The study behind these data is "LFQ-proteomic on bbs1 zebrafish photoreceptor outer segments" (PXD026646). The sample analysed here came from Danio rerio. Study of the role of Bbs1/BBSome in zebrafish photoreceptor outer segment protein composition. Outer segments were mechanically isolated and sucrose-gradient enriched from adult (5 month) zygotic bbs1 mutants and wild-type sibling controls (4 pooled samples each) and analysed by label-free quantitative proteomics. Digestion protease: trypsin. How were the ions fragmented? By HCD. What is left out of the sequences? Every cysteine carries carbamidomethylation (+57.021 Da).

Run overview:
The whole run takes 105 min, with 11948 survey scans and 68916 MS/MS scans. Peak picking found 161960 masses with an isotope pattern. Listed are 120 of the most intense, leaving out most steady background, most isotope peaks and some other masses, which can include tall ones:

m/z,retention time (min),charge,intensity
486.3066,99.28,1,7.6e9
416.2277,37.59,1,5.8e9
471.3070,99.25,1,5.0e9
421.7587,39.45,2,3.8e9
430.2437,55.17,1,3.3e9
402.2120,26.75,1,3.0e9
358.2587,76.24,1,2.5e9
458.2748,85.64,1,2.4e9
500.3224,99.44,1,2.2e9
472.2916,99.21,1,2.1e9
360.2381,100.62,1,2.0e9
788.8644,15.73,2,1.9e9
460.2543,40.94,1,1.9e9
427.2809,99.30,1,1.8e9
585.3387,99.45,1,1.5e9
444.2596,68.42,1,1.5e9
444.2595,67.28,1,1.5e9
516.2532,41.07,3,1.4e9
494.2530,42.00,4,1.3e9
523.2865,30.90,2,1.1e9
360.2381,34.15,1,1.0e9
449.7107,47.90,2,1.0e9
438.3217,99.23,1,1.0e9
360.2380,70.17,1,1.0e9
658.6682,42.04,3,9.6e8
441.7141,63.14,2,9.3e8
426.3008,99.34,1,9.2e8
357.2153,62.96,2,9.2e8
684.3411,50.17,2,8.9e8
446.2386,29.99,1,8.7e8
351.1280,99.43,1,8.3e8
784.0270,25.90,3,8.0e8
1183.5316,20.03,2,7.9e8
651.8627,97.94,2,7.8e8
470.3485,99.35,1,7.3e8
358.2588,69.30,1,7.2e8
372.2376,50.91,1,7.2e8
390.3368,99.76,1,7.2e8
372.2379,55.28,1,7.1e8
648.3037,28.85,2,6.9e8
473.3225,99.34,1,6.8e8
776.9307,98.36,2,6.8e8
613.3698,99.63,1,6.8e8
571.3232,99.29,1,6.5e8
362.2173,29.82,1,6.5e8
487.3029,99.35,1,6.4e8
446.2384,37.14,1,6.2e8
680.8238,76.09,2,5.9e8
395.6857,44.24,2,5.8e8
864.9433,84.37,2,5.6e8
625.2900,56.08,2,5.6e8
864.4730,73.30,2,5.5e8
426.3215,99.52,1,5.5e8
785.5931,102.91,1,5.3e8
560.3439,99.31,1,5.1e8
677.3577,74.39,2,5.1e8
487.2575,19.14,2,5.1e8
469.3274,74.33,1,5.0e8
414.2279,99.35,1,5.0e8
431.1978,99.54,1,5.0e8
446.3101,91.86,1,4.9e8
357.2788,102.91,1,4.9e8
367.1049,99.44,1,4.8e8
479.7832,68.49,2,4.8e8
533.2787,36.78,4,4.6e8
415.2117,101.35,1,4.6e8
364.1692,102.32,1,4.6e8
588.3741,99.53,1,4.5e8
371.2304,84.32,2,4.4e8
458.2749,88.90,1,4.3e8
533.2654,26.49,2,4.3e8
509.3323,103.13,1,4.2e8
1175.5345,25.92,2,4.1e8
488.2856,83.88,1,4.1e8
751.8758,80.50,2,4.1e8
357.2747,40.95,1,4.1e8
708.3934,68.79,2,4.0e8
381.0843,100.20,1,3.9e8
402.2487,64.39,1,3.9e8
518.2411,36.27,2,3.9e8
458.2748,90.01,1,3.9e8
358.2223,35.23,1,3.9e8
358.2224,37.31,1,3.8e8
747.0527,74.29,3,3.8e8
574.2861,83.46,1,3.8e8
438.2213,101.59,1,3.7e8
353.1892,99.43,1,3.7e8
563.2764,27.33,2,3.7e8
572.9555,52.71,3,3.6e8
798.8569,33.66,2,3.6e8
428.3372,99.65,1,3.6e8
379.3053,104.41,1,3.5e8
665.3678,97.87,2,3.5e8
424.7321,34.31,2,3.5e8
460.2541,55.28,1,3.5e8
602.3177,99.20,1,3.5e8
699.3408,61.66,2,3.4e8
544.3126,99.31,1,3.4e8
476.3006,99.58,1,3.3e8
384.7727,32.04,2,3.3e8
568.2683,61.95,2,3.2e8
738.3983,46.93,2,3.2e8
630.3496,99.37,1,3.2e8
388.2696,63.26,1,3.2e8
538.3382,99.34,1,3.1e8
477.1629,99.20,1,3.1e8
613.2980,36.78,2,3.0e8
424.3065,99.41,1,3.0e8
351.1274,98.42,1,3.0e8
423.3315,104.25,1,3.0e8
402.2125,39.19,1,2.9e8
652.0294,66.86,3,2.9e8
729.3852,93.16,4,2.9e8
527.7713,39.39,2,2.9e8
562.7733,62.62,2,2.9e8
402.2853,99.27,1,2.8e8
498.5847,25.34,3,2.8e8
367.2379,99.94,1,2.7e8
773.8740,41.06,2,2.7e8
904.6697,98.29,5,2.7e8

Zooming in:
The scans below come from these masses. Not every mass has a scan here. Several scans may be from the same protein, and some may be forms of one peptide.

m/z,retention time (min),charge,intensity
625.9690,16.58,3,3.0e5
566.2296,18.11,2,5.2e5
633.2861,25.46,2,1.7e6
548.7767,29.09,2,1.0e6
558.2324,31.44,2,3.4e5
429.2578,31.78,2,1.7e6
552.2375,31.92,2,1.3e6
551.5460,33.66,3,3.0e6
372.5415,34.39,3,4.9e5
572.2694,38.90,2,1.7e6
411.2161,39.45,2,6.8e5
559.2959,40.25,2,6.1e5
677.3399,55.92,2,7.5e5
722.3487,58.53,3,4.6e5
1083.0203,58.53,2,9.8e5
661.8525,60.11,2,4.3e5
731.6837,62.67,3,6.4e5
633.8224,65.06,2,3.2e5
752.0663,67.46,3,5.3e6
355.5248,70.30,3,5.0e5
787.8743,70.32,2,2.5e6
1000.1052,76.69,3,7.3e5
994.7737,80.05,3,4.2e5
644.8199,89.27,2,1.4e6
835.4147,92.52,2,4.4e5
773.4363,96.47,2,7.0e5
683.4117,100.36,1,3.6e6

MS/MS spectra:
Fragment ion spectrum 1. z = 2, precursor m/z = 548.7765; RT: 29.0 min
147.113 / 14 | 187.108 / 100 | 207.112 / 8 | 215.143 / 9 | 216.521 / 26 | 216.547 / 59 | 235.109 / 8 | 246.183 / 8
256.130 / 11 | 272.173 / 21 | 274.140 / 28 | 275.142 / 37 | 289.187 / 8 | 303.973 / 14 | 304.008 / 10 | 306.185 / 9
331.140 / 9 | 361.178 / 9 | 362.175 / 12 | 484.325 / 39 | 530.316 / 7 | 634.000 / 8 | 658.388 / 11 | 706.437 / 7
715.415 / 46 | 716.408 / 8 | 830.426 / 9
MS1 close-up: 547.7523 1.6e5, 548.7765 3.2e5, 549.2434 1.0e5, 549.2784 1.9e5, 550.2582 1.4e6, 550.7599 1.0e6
Matched peaks:
m/z 147.113: y1
m/z 246.183: y2
m/z 658.388: y8
m/z 715.415: y9
m/z 235.109: b2
m/z 207.112: a2
Likeliest peptide: FSM[Oxidation]GGAGAGVVK
Conf.: highly likely

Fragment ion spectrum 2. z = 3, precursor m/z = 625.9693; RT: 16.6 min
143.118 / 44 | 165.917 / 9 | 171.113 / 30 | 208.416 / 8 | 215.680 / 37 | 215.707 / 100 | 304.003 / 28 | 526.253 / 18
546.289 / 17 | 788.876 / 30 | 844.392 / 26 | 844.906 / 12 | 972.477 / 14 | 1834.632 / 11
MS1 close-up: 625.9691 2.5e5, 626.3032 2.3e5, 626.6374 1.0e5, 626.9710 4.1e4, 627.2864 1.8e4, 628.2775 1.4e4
Matched peaks:
m/z 546.289: y5
m/z 972.477: y9
m/z 788.876: y14²⁺
m/z 526.253: y14³⁺
m/z 171.113: b2
m/z 844.392: y15-H2O²⁺
m/z 143.118: a2
Likeliest peptide: AVEPQNHQPTNNPNTSK
Conf.: highly likely

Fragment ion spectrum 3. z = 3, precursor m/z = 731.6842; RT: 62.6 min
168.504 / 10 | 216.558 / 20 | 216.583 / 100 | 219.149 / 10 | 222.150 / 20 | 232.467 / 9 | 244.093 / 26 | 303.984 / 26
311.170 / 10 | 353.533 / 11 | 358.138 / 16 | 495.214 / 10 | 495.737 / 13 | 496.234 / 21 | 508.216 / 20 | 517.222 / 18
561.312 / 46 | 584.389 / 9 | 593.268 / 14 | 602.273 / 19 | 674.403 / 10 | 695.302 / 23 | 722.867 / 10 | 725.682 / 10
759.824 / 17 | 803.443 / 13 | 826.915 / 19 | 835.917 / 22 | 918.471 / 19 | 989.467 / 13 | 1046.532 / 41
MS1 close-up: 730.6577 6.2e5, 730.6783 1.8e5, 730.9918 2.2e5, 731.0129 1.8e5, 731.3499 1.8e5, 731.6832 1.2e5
Matched peaks:
m/z 561.312: y5
m/z 674.403: y6
m/z 803.443: y7
m/z 918.471: y8
m/z 1046.532: y10
m/z 517.222: b9²⁺
m/z 602.273: b11²⁺
m/z 695.302: b13²⁺
m/z 759.824: b14²⁺
m/z 508.216: b9-H2O²⁺
m/z 593.268: b11-H2O²⁺
m/z 725.682: precursor-NH3³⁺
m/z 244.093: internal-GAD
Likeliest peptide: TYDRDHSGTIGADELPAAFR via the M+1 peak
Conf.: highly likely

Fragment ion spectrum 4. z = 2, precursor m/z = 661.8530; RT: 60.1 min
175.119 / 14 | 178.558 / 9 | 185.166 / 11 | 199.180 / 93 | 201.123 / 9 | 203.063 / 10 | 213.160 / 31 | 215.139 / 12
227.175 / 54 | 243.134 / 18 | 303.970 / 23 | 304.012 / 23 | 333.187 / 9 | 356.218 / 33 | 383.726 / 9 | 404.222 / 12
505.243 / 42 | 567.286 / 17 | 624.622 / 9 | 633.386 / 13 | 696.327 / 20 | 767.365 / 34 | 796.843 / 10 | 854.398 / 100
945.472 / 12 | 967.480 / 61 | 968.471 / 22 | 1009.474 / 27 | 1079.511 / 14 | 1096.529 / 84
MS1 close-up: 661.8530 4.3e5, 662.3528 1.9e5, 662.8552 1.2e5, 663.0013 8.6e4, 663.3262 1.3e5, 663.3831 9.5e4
Matched peaks:
m/z 175.119: y1
m/z 333.187: y3
m/z 404.222: y4
m/z 567.286: y5
m/z 696.327: y6
m/z 767.365: y7
m/z 854.398: y8
m/z 967.480: y9
m/z 1096.529: y10
m/z 227.175: b2
m/z 356.218: b3
m/z 1079.511: y10-NH3
m/z 199.180: a2
m/z 201.123: internal-LS
m/z 215.139: internal-IE-CO
m/z 243.134: internal-IE
Likeliest peptide: LIELSAEYAGTR
Conf.: almost certain

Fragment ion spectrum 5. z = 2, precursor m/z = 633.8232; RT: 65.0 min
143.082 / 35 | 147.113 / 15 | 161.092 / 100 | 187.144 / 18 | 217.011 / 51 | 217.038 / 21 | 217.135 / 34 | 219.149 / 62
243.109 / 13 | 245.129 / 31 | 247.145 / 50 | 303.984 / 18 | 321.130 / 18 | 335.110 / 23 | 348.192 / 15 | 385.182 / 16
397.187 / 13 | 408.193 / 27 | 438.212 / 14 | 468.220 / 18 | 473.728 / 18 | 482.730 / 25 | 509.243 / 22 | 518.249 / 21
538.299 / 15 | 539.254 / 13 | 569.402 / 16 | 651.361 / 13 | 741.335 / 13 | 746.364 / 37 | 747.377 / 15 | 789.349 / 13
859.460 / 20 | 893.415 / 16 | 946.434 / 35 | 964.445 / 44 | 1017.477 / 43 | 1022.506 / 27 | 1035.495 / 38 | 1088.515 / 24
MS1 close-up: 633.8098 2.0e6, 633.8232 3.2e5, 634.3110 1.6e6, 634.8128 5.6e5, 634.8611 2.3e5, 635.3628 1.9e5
Matched peaks:
m/z 147.113: y1
m/z 859.460: y8
m/z 1022.506: y9
m/z 245.129: b2
m/z 408.193: b3
m/z 217.135: a2
Likeliest peptide: LMYNSSDPVLK
Conf.: less likely
Alternatives: PFYLGGVAEDAK - less likely
Another sequence also explains some of the peaks.

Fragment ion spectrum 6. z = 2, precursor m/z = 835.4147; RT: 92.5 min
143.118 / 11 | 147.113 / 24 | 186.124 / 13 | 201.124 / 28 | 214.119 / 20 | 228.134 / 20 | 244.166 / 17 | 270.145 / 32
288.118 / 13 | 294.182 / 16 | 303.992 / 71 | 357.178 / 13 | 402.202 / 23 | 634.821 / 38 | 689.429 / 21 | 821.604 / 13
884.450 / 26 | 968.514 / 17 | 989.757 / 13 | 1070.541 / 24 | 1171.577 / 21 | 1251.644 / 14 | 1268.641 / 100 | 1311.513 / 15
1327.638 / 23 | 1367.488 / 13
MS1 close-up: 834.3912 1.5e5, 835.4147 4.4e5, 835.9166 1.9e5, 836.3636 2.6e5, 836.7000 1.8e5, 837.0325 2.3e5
Matched peaks:
m/z 147.113: y1
m/z 294.182: y2
m/z 884.450: y7
m/z 1070.541: y8
m/z 1171.577: y9
m/z 1268.641: y10
m/z 634.821: y10²⁺
m/z 402.202: b4
m/z 270.145: b3-H2O
m/z 201.124: internal-SL
m/z 228.134: internal-LN
Likeliest peptide: SSLNPTWNESFIFK
Conf.: highly likely

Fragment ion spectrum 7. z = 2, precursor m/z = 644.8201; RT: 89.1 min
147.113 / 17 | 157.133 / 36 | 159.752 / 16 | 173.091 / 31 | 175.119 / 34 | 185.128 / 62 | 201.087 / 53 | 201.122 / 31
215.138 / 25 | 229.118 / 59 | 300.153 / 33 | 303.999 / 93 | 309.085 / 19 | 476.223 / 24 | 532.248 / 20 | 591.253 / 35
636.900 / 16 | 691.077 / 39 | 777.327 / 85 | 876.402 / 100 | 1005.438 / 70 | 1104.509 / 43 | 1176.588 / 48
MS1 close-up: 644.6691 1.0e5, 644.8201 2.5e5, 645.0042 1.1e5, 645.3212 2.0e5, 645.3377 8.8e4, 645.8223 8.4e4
Matched peaks:
m/z 175.119: y1
m/z 476.223: y3
m/z 591.253: y4
m/z 777.327: y5
m/z 876.402: y6
m/z 1005.438: y7
m/z 1104.509: y8
m/z 185.128: b2
m/z 157.133: a2
m/z 201.122: internal-VE-CO
m/z 229.118: internal-VE
m/z 300.153: internal-AVE
Likeliest peptide: LAVEVWDWDR
Conf.: almost certain

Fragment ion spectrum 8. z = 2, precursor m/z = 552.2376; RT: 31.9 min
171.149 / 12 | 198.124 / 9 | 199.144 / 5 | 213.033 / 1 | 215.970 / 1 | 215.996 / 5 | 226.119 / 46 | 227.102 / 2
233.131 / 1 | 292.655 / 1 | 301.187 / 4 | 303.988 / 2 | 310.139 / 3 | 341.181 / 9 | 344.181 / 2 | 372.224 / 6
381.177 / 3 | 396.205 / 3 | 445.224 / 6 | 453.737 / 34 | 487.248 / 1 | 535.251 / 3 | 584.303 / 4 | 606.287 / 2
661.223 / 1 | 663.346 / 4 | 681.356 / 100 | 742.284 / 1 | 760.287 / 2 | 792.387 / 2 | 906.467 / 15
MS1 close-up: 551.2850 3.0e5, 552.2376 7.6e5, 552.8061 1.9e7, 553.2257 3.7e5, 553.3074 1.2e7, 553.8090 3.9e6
Matched peaks:
m/z 344.181: y3
m/z 661.223: b6
m/z 760.287: b7
m/z 742.284: b7-H2O
Likeliest peptide: SSM[Oxidation]DHSVPEV
Conf.: about even
Apparently also in the isolation window: VVPQPPDAPGK [z=2] - b2 199.144, y3 301.187, y4 372.224, y5 487.248, y6 584.303, y7 681.356, y9 906.467

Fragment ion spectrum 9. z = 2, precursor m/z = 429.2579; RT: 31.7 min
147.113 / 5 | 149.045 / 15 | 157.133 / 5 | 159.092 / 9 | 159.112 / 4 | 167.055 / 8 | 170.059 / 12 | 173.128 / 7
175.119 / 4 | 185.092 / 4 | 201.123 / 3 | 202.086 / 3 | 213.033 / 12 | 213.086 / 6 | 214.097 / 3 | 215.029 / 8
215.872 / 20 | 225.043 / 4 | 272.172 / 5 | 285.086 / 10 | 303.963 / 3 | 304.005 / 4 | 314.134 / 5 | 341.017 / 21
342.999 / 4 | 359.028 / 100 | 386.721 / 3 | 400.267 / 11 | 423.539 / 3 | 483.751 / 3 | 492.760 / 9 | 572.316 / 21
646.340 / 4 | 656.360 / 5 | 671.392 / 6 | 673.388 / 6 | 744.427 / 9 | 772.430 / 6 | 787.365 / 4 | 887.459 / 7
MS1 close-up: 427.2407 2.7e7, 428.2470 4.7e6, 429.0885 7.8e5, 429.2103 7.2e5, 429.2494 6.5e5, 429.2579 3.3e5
Matched peaks:
m/z 147.113: y1
m/z 673.388: y6
m/z 744.427: y7
m/z 201.123: y2-NH3
m/z 656.360: y6-NH3
m/z 157.133: a2
Likeliest peptide: IAQDVLAK
Conf.: highly likely
Apparently also in the isolation window: WDPDTVGDKPR [z=3] - y1 175.119, y2 272.172, y3 400.267, y5 572.316, y7 772.430, y8 887.459

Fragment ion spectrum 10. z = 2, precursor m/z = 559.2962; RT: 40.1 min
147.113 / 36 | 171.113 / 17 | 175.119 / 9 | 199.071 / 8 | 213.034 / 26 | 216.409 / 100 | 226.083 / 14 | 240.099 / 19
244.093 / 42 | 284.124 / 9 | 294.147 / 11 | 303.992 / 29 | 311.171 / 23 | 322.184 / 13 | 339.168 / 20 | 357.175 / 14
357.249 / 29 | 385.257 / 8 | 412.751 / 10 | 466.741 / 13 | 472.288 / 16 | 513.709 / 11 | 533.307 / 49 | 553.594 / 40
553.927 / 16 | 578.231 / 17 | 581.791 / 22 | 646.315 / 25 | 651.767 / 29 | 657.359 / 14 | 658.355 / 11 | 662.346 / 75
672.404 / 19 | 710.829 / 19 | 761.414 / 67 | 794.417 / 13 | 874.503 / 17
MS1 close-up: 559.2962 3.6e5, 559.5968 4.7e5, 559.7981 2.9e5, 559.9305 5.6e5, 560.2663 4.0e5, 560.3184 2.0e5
Matched peaks:
m/z 175.119: y1
m/z 533.307: y5
m/z 662.346: y6
m/z 761.414: y7
m/z 874.503: y8
m/z 244.093: b2
m/z 357.175: b3
m/z 226.083: b2-H2O
m/z 339.168: b3-H2O
Likeliest peptide: ENIVEGVTTR
Conf.: almost certain

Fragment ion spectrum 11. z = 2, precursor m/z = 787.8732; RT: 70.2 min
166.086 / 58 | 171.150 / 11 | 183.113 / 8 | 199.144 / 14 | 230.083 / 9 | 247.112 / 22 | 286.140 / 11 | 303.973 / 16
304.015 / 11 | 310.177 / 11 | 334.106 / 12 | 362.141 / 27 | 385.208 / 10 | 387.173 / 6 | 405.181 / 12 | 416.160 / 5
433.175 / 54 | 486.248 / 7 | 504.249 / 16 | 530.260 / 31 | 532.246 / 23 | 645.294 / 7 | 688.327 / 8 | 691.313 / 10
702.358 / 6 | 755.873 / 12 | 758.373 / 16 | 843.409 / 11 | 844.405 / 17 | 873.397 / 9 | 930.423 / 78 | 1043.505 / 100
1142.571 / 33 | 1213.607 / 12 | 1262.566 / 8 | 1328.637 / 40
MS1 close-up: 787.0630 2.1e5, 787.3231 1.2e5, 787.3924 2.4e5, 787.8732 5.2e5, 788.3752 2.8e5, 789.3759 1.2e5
Matched peaks:
m/z 310.177: y2
m/z 530.260: y4
m/z 645.294: y5
m/z 758.373: y6
m/z 873.397: y7
m/z 930.423: y8
m/z 1043.505: y9
m/z 1142.571: y10
m/z 1213.607: y11
m/z 1328.637: y12
m/z 247.112: b2
m/z 362.141: b3
m/z 433.175: b4
m/z 532.246: b5
m/z 702.358: b7
m/z 183.113: b2-CH4SO
m/z 405.181: a4
m/z 504.249: a5
m/z 755.873: precursor-CH4SO²⁺
m/z 286.140: internal-DAV
m/z 334.106: internal-M[Oxidation]DA
m/z 385.208: internal-VIGD
Likeliest peptide: VM[Oxidation]DAVIGDIDGYYK
Conf.: almost certain

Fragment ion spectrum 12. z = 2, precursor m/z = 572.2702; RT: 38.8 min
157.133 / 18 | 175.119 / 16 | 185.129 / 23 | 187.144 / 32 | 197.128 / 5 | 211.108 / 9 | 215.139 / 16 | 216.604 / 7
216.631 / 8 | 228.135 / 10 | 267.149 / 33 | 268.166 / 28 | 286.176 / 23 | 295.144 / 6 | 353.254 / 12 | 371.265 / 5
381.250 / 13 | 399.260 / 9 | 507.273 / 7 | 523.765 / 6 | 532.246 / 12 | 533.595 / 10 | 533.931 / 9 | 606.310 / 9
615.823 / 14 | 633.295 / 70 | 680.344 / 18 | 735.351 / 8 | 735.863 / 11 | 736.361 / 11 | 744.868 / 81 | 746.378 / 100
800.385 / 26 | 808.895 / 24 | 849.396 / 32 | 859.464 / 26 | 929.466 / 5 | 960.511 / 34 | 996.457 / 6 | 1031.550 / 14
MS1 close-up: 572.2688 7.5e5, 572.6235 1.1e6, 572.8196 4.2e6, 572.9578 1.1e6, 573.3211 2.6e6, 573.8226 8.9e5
Matched peaks:
m/z 606.310: y6
m/z 735.351: y7
m/z 849.396: y8
m/z 996.457: y9
m/z 295.144: b2
m/z 267.149: a2
Likeliest peptide: FFNESVDSAK
Conf.: highly likely

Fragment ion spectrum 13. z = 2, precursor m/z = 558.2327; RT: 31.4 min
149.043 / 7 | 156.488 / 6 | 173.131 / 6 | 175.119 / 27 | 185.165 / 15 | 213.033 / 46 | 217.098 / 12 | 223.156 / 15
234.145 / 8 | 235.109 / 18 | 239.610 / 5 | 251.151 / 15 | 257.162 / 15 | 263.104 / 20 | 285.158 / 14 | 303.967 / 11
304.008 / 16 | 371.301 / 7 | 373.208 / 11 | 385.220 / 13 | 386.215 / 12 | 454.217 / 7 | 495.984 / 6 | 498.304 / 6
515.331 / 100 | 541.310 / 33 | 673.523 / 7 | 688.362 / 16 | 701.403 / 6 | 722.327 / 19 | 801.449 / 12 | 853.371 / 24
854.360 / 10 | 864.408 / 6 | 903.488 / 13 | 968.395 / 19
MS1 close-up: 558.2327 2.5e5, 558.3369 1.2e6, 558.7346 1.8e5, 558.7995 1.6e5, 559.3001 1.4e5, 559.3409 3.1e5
Matched peaks:
m/z 234.145: y2
m/z 722.327: y6
m/z 853.371: y7
m/z 968.395: y8
m/z 263.104: b2
m/z 235.109: a2
Likeliest peptide: FDMEETESK
Conf.: almost certain

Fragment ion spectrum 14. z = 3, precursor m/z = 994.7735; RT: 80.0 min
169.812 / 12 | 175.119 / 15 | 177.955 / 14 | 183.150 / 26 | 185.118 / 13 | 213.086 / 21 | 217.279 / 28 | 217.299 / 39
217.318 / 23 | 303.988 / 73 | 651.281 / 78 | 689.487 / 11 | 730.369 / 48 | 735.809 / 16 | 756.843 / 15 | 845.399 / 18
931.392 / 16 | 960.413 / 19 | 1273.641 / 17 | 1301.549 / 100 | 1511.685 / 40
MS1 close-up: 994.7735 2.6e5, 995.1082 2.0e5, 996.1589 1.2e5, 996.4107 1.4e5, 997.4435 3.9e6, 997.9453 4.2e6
Matched peaks:
m/z 175.119: y1
m/z 730.369: y6
m/z 845.399: y7
m/z 960.413: y8
m/z 1301.549: y11
m/z 651.281: y11²⁺
m/z 1511.685: y13
m/z 931.392: b8
m/z 213.086: internal-PD
Likeliest peptide: MLNQEEGEYYNVPIPDEDDPDTELR via the M+1 peak
Conf.: highly likely

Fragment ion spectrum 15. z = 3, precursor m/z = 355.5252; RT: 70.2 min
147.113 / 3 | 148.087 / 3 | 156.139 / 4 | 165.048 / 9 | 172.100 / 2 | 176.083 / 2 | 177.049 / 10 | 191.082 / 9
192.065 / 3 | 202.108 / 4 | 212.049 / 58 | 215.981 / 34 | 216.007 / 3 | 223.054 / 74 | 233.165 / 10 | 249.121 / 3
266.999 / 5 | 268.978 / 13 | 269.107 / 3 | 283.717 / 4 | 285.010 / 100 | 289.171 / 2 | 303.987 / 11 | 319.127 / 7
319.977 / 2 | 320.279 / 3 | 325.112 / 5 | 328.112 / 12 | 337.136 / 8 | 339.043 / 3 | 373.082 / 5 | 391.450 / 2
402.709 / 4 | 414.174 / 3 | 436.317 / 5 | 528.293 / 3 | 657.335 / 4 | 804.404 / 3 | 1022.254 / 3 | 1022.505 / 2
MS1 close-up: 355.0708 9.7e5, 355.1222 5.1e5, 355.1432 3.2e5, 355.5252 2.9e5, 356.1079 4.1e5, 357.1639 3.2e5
Matched peaks:
m/z 147.113: y1
m/z 528.293: y4
m/z 657.335: y5
m/z 804.404: y6
m/z 402.709: y6²⁺
m/z 233.165: a2
Likeliest peptide: FIFEHMIK
Conf.: highly likely

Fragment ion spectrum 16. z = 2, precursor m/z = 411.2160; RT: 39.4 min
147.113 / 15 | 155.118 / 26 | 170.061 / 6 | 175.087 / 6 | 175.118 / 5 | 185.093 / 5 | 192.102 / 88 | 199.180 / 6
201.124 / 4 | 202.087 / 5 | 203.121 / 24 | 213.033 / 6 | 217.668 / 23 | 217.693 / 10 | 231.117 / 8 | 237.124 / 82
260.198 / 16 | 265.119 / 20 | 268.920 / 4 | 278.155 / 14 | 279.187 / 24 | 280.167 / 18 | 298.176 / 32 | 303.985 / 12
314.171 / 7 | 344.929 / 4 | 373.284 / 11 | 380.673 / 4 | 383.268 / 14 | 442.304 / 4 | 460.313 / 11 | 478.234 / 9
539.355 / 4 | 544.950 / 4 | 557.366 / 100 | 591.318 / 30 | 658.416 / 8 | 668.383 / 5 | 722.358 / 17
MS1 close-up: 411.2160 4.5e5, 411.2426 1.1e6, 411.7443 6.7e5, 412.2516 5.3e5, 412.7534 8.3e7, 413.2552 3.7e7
Matched peaks:
m/z 147.113: y1
m/z 278.155: y2
m/z 478.234: y4
m/z 591.318: y5
m/z 722.358: y6
m/z 231.117: b2
m/z 203.121: a2
Likeliest peptide: VMLAEMK
Conf.: almost certain
Apparently also in the isolation window: YTPSLIK [z=2] - y2 260.198, b2 265.119, y3 373.284, y4 460.313, y5 557.366, y6 658.416

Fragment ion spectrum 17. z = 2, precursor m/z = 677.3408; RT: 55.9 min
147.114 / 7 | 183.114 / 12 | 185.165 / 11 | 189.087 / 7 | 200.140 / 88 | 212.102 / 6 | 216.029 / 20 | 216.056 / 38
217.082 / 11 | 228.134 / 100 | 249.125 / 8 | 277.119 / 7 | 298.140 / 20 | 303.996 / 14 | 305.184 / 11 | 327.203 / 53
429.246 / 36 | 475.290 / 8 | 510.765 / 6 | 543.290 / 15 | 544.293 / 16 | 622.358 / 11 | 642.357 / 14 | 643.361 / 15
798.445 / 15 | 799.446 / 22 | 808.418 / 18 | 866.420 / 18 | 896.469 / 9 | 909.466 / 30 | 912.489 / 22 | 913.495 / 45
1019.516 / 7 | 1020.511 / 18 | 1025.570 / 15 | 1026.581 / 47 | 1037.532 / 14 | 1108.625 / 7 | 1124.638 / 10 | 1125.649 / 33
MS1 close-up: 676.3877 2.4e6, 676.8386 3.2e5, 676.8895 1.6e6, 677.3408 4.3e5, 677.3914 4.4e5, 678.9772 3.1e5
Matched peaks:
m/z 147.114: y1
m/z 305.184: y3
m/z 475.290: y5
m/z 622.358: y6
m/z 808.418: y8
m/z 909.466: y9
m/z 1037.532: y10
m/z 217.082: b2
m/z 1019.516: y10-H2O
m/z 1020.511: y10-NH3
m/z 298.140: b3-H2O
m/z 189.087: a2
Likeliest peptide: DTVQTADFGLTGK via the M+1 peak
Conf.: almost certain

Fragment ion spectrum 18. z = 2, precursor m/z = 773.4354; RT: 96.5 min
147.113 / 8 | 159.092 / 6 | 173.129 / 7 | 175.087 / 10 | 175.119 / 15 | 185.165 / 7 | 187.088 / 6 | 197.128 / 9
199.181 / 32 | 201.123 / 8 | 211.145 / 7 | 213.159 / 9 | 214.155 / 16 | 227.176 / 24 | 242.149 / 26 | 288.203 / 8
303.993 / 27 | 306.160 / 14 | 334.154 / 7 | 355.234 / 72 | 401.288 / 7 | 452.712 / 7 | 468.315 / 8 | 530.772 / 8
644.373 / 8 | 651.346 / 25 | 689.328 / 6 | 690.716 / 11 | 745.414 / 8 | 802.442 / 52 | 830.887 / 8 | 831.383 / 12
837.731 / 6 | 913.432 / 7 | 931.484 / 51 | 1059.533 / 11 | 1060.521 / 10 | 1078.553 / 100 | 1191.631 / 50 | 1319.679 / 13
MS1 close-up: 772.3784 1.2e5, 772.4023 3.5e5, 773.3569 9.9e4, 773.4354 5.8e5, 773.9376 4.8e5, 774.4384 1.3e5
Matched peaks:
m/z 175.119: y1
m/z 288.203: y2
m/z 401.288: y3
m/z 644.373: y5
m/z 745.414: y6
m/z 802.442: y7
m/z 931.484: y8
m/z 1078.553: y9
m/z 1191.631: y10
m/z 227.176: b2
m/z 355.234: b3
m/z 468.315: b4
m/z 530.772: y9-H2O²⁺
m/z 651.346: y11-H2O²⁺
m/z 199.181: a2
m/z 214.155: internal-LQ-CO
m/z 242.149: internal-LQ
Likeliest peptide: ILQIFEGTNEILR
Conf.: almost certain

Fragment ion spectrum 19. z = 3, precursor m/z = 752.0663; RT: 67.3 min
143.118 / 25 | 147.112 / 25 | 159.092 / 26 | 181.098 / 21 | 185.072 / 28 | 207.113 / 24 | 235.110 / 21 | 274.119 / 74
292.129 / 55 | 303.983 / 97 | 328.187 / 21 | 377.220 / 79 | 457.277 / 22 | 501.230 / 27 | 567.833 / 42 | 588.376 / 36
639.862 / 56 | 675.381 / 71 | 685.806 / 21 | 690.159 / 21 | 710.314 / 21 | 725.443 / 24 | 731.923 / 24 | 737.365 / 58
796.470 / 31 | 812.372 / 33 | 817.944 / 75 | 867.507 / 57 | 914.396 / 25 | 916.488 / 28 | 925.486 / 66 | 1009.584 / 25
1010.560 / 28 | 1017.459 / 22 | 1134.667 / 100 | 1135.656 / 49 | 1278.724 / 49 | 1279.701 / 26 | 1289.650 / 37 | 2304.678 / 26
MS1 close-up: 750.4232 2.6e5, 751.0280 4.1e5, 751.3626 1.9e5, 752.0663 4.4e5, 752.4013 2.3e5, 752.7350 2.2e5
Matched peaks:
m/z 147.112: y1
m/z 588.376: y6
m/z 725.443: y7
m/z 796.470: y8
m/z 867.507: y9
m/z 1134.667: y12
m/z 567.833: y12²⁺
m/z 1278.724: y14
m/z 639.862: y14²⁺
m/z 675.381: y15²⁺
m/z 731.923: y16²⁺
m/z 817.944: y18²⁺
m/z 925.486: y20²⁺
m/z 1010.560: y22²⁺
m/z 235.110: b2
m/z 292.129: b3
m/z 916.488: y20-H2O²⁺
m/z 274.119: b3-H2O
m/z 207.113: a2
Likeliest peptide: FSGISQGDLAGSPAVAAHGATVLK
Conf.: almost certain

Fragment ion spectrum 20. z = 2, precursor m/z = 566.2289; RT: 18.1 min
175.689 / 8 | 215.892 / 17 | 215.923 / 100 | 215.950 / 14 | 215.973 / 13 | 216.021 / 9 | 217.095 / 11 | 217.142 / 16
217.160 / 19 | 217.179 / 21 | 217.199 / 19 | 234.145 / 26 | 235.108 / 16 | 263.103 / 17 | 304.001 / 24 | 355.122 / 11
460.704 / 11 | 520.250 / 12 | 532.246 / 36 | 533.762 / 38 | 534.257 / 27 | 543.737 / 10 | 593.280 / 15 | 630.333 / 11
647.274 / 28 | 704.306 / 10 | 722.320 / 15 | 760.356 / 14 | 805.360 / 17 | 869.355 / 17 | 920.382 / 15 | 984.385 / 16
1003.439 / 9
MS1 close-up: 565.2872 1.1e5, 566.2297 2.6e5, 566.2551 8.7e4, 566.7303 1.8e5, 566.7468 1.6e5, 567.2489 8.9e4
Against scan 13, the neutral mass is about 15.99 Da heavier. Recurring here: scan 13's b2, y2 and y6. Shifted by that mass: that scan's y7 to 869.355, y8 to 984.385.
Matched peaks:
m/z 234.145: y2
m/z 593.280: y5
m/z 722.320: y6
m/z 869.355: y7
m/z 984.385: y8
m/z 263.103: b2
m/z 704.306: y6-H2O
m/z 805.360: y7-CH4SO
m/z 920.382: y8-CH4SO
m/z 235.108: a2
Likeliest peptide: FDM[Oxidation]EETESK
Conf.: almost certain

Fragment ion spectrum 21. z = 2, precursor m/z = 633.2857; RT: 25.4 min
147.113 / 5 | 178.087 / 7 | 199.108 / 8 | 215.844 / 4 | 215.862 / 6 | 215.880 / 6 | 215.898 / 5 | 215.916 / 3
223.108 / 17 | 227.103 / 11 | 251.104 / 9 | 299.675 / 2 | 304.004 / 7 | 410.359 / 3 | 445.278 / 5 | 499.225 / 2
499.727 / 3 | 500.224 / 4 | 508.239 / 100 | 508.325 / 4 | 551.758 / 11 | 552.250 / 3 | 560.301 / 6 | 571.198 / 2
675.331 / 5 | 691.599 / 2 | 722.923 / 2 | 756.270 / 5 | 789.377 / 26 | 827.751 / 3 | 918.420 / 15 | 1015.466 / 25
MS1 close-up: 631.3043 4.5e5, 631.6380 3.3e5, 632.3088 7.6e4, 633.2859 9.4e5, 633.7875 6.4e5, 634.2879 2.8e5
Matched peaks:
m/z 147.113: y1
m/z 445.278: y4
m/z 560.301: y5
m/z 675.331: y6
m/z 789.377: y7
m/z 918.420: y8
m/z 1015.466: y9
m/z 508.239: y9²⁺
m/z 551.758: y10²⁺
m/z 251.104: b2
m/z 499.727: y9-NH3²⁺
m/z 223.108: a2
m/z 199.108: internal-PE-CO
m/z 227.103: internal-PE
m/z 571.198: internal-PENDD
m/z 500.224: y9-NH3²⁺ 13C
Likeliest peptide: YSPENDDANIK
Conf.: almost certain

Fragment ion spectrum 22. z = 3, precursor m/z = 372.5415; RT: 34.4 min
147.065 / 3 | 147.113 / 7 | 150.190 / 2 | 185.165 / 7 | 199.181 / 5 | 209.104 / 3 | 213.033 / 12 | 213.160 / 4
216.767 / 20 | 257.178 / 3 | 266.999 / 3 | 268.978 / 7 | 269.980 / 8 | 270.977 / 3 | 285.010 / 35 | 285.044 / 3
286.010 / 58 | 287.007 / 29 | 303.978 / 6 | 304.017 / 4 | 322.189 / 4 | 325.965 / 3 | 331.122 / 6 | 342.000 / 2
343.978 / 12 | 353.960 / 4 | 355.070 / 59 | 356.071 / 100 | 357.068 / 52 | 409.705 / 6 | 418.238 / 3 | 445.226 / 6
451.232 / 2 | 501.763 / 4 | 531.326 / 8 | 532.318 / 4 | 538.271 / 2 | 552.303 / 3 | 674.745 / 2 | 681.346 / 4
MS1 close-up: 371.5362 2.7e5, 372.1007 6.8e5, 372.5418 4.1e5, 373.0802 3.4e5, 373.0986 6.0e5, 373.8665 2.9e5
Matched peaks:
m/z 147.113: y1
m/z 552.303: y4
m/z 681.346: y5
m/z 409.705: y6²⁺
m/z 445.226: y7²⁺
m/z 501.763: y8²⁺
m/z 199.181: a2
Likeliest peptide: LLAHEIYEK
Conf.: highly likely

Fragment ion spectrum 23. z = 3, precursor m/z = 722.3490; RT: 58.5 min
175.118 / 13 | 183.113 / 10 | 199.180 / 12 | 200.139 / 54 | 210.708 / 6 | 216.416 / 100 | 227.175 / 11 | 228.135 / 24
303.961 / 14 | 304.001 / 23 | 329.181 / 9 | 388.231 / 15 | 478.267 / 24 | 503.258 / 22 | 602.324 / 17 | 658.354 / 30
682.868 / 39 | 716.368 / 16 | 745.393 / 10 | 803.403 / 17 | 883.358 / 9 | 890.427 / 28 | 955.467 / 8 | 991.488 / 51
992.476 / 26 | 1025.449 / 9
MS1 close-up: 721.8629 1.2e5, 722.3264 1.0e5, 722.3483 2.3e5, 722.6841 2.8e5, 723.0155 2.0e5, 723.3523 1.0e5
Matched peaks:
m/z 175.118: y1
m/z 388.231: y3
m/z 503.258: y4
m/z 602.324: y5
m/z 716.368: y6
m/z 803.403: y7
m/z 890.427: y8
m/z 991.488: y9
m/z 228.135: b2
m/z 329.181: b3
m/z 200.139: a2
Likeliest peptide: NITALDDSGSSITSSNVDNVR
Conf.: almost certain

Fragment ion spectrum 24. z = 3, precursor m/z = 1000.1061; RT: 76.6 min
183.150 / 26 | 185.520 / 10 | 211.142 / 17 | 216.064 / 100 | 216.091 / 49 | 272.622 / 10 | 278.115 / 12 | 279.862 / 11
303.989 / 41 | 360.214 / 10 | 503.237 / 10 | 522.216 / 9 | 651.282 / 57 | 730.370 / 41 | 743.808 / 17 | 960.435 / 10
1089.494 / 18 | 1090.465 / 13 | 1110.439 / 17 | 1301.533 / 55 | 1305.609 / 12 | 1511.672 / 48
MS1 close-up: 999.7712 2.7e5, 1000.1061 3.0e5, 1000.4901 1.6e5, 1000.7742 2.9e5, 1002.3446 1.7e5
Matched peaks:
m/z 730.370: y6
m/z 960.435: y8
m/z 1301.533: y11
m/z 651.282: y11²⁺
m/z 1511.672: y13
m/z 503.237: b4
m/z 1110.439: b9
m/z 183.150: internal-PI-CO
m/z 211.142: internal-PI
m/z 278.115: internal-YN
Likeliest peptide: M[Oxidation]LNQEEGEYYNVPIPDEDDPDTELR via the M+1 peak
Conf.: highly likely

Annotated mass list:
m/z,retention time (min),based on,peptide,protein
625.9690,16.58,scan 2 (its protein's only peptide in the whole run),AVEPQNHQPTNNPNTSK,csrp1a (rests on one peptide)
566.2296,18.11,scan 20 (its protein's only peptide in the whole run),FDM[Oxidation]EETESK,sdhaf4 (rests on one peptide)
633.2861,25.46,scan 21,YSPENDDANIK,acad9
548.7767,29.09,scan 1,FSM[Oxidation]GGAGAGVVK,acad9
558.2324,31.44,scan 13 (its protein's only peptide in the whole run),FDMEETESK,sdhaf4 (rests on one peptide)
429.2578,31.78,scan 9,IAQDVLAK,acad9
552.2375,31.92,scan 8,SSM[Oxidation]DHSVPEV (uncertain),"sdcbp2, if the peptide is right"
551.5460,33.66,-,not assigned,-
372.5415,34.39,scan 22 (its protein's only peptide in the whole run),LLAHEIYEK,supv3l1 (rests on one peptide)
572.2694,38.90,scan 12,FFNESVDSAK,acad9
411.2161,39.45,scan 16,VMLAEMK,prkcaa
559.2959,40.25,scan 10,ENIVEGVTTR,prkcaa
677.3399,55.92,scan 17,DTVQTADFGLTGK via the M+1 peak,acad9
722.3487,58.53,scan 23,NITALDDSGSSITSSNVDNVR,prkcaa
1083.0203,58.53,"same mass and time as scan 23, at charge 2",NITALDDSGSSITSSNVDNVR,prkcaa
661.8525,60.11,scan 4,LIELSAEYAGTR,acad9
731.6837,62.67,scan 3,TYDRDHSGTIGADELPAAFR via the M+1 peak,capns1a
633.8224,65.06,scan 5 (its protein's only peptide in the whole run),LMYNSSDPVLK (only a guess),"myo1g, if the peptide is right (rests on one peptide)"
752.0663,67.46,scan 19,FSGISQGDLAGSPAVAAHGATVLK,mb
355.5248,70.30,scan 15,FIFEHMIK,sdcbp2
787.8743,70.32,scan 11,VM[Oxidation]DAVIGDIDGYYK,mb
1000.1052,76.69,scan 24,M[Oxidation]LNQEEGEYYNVPIPDEDDPDTELR via the M+1 peak,prkcaa
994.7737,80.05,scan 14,MLNQEEGEYYNVPIPDEDDPDTELR via the M+1 peak,prkcaa
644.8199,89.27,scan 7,LAVEVWDWDR,prkcaa
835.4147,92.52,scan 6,SSLNPTWNESFIFK,a variant or close relative of prkcaa
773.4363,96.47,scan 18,ILQIFEGTNEILR,acad9
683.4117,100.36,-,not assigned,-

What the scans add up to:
- Scans 1, 4, 9, 12, 17, 18 and 21: 7 peptides of Complex I assembly factor ACAD9, mitochondrial (acad9, Q1ED16). These scans cover residues 87-96, 315-326, 328-339, 431-443, 483-495, 598-608 and 610-617 of its 630 residues.
- Scans 6, 7, 10, 14, 16, 23 and 24: 6 peptides of Protein kinase C (prkcaa, A0A8M9PM31) or of its close relatives.
- Scans 11 and 19: 2 peptides of Myoglobin (mb, Q6VN46). These scans cover residues 43-66 and 128-141 of its 147 residues.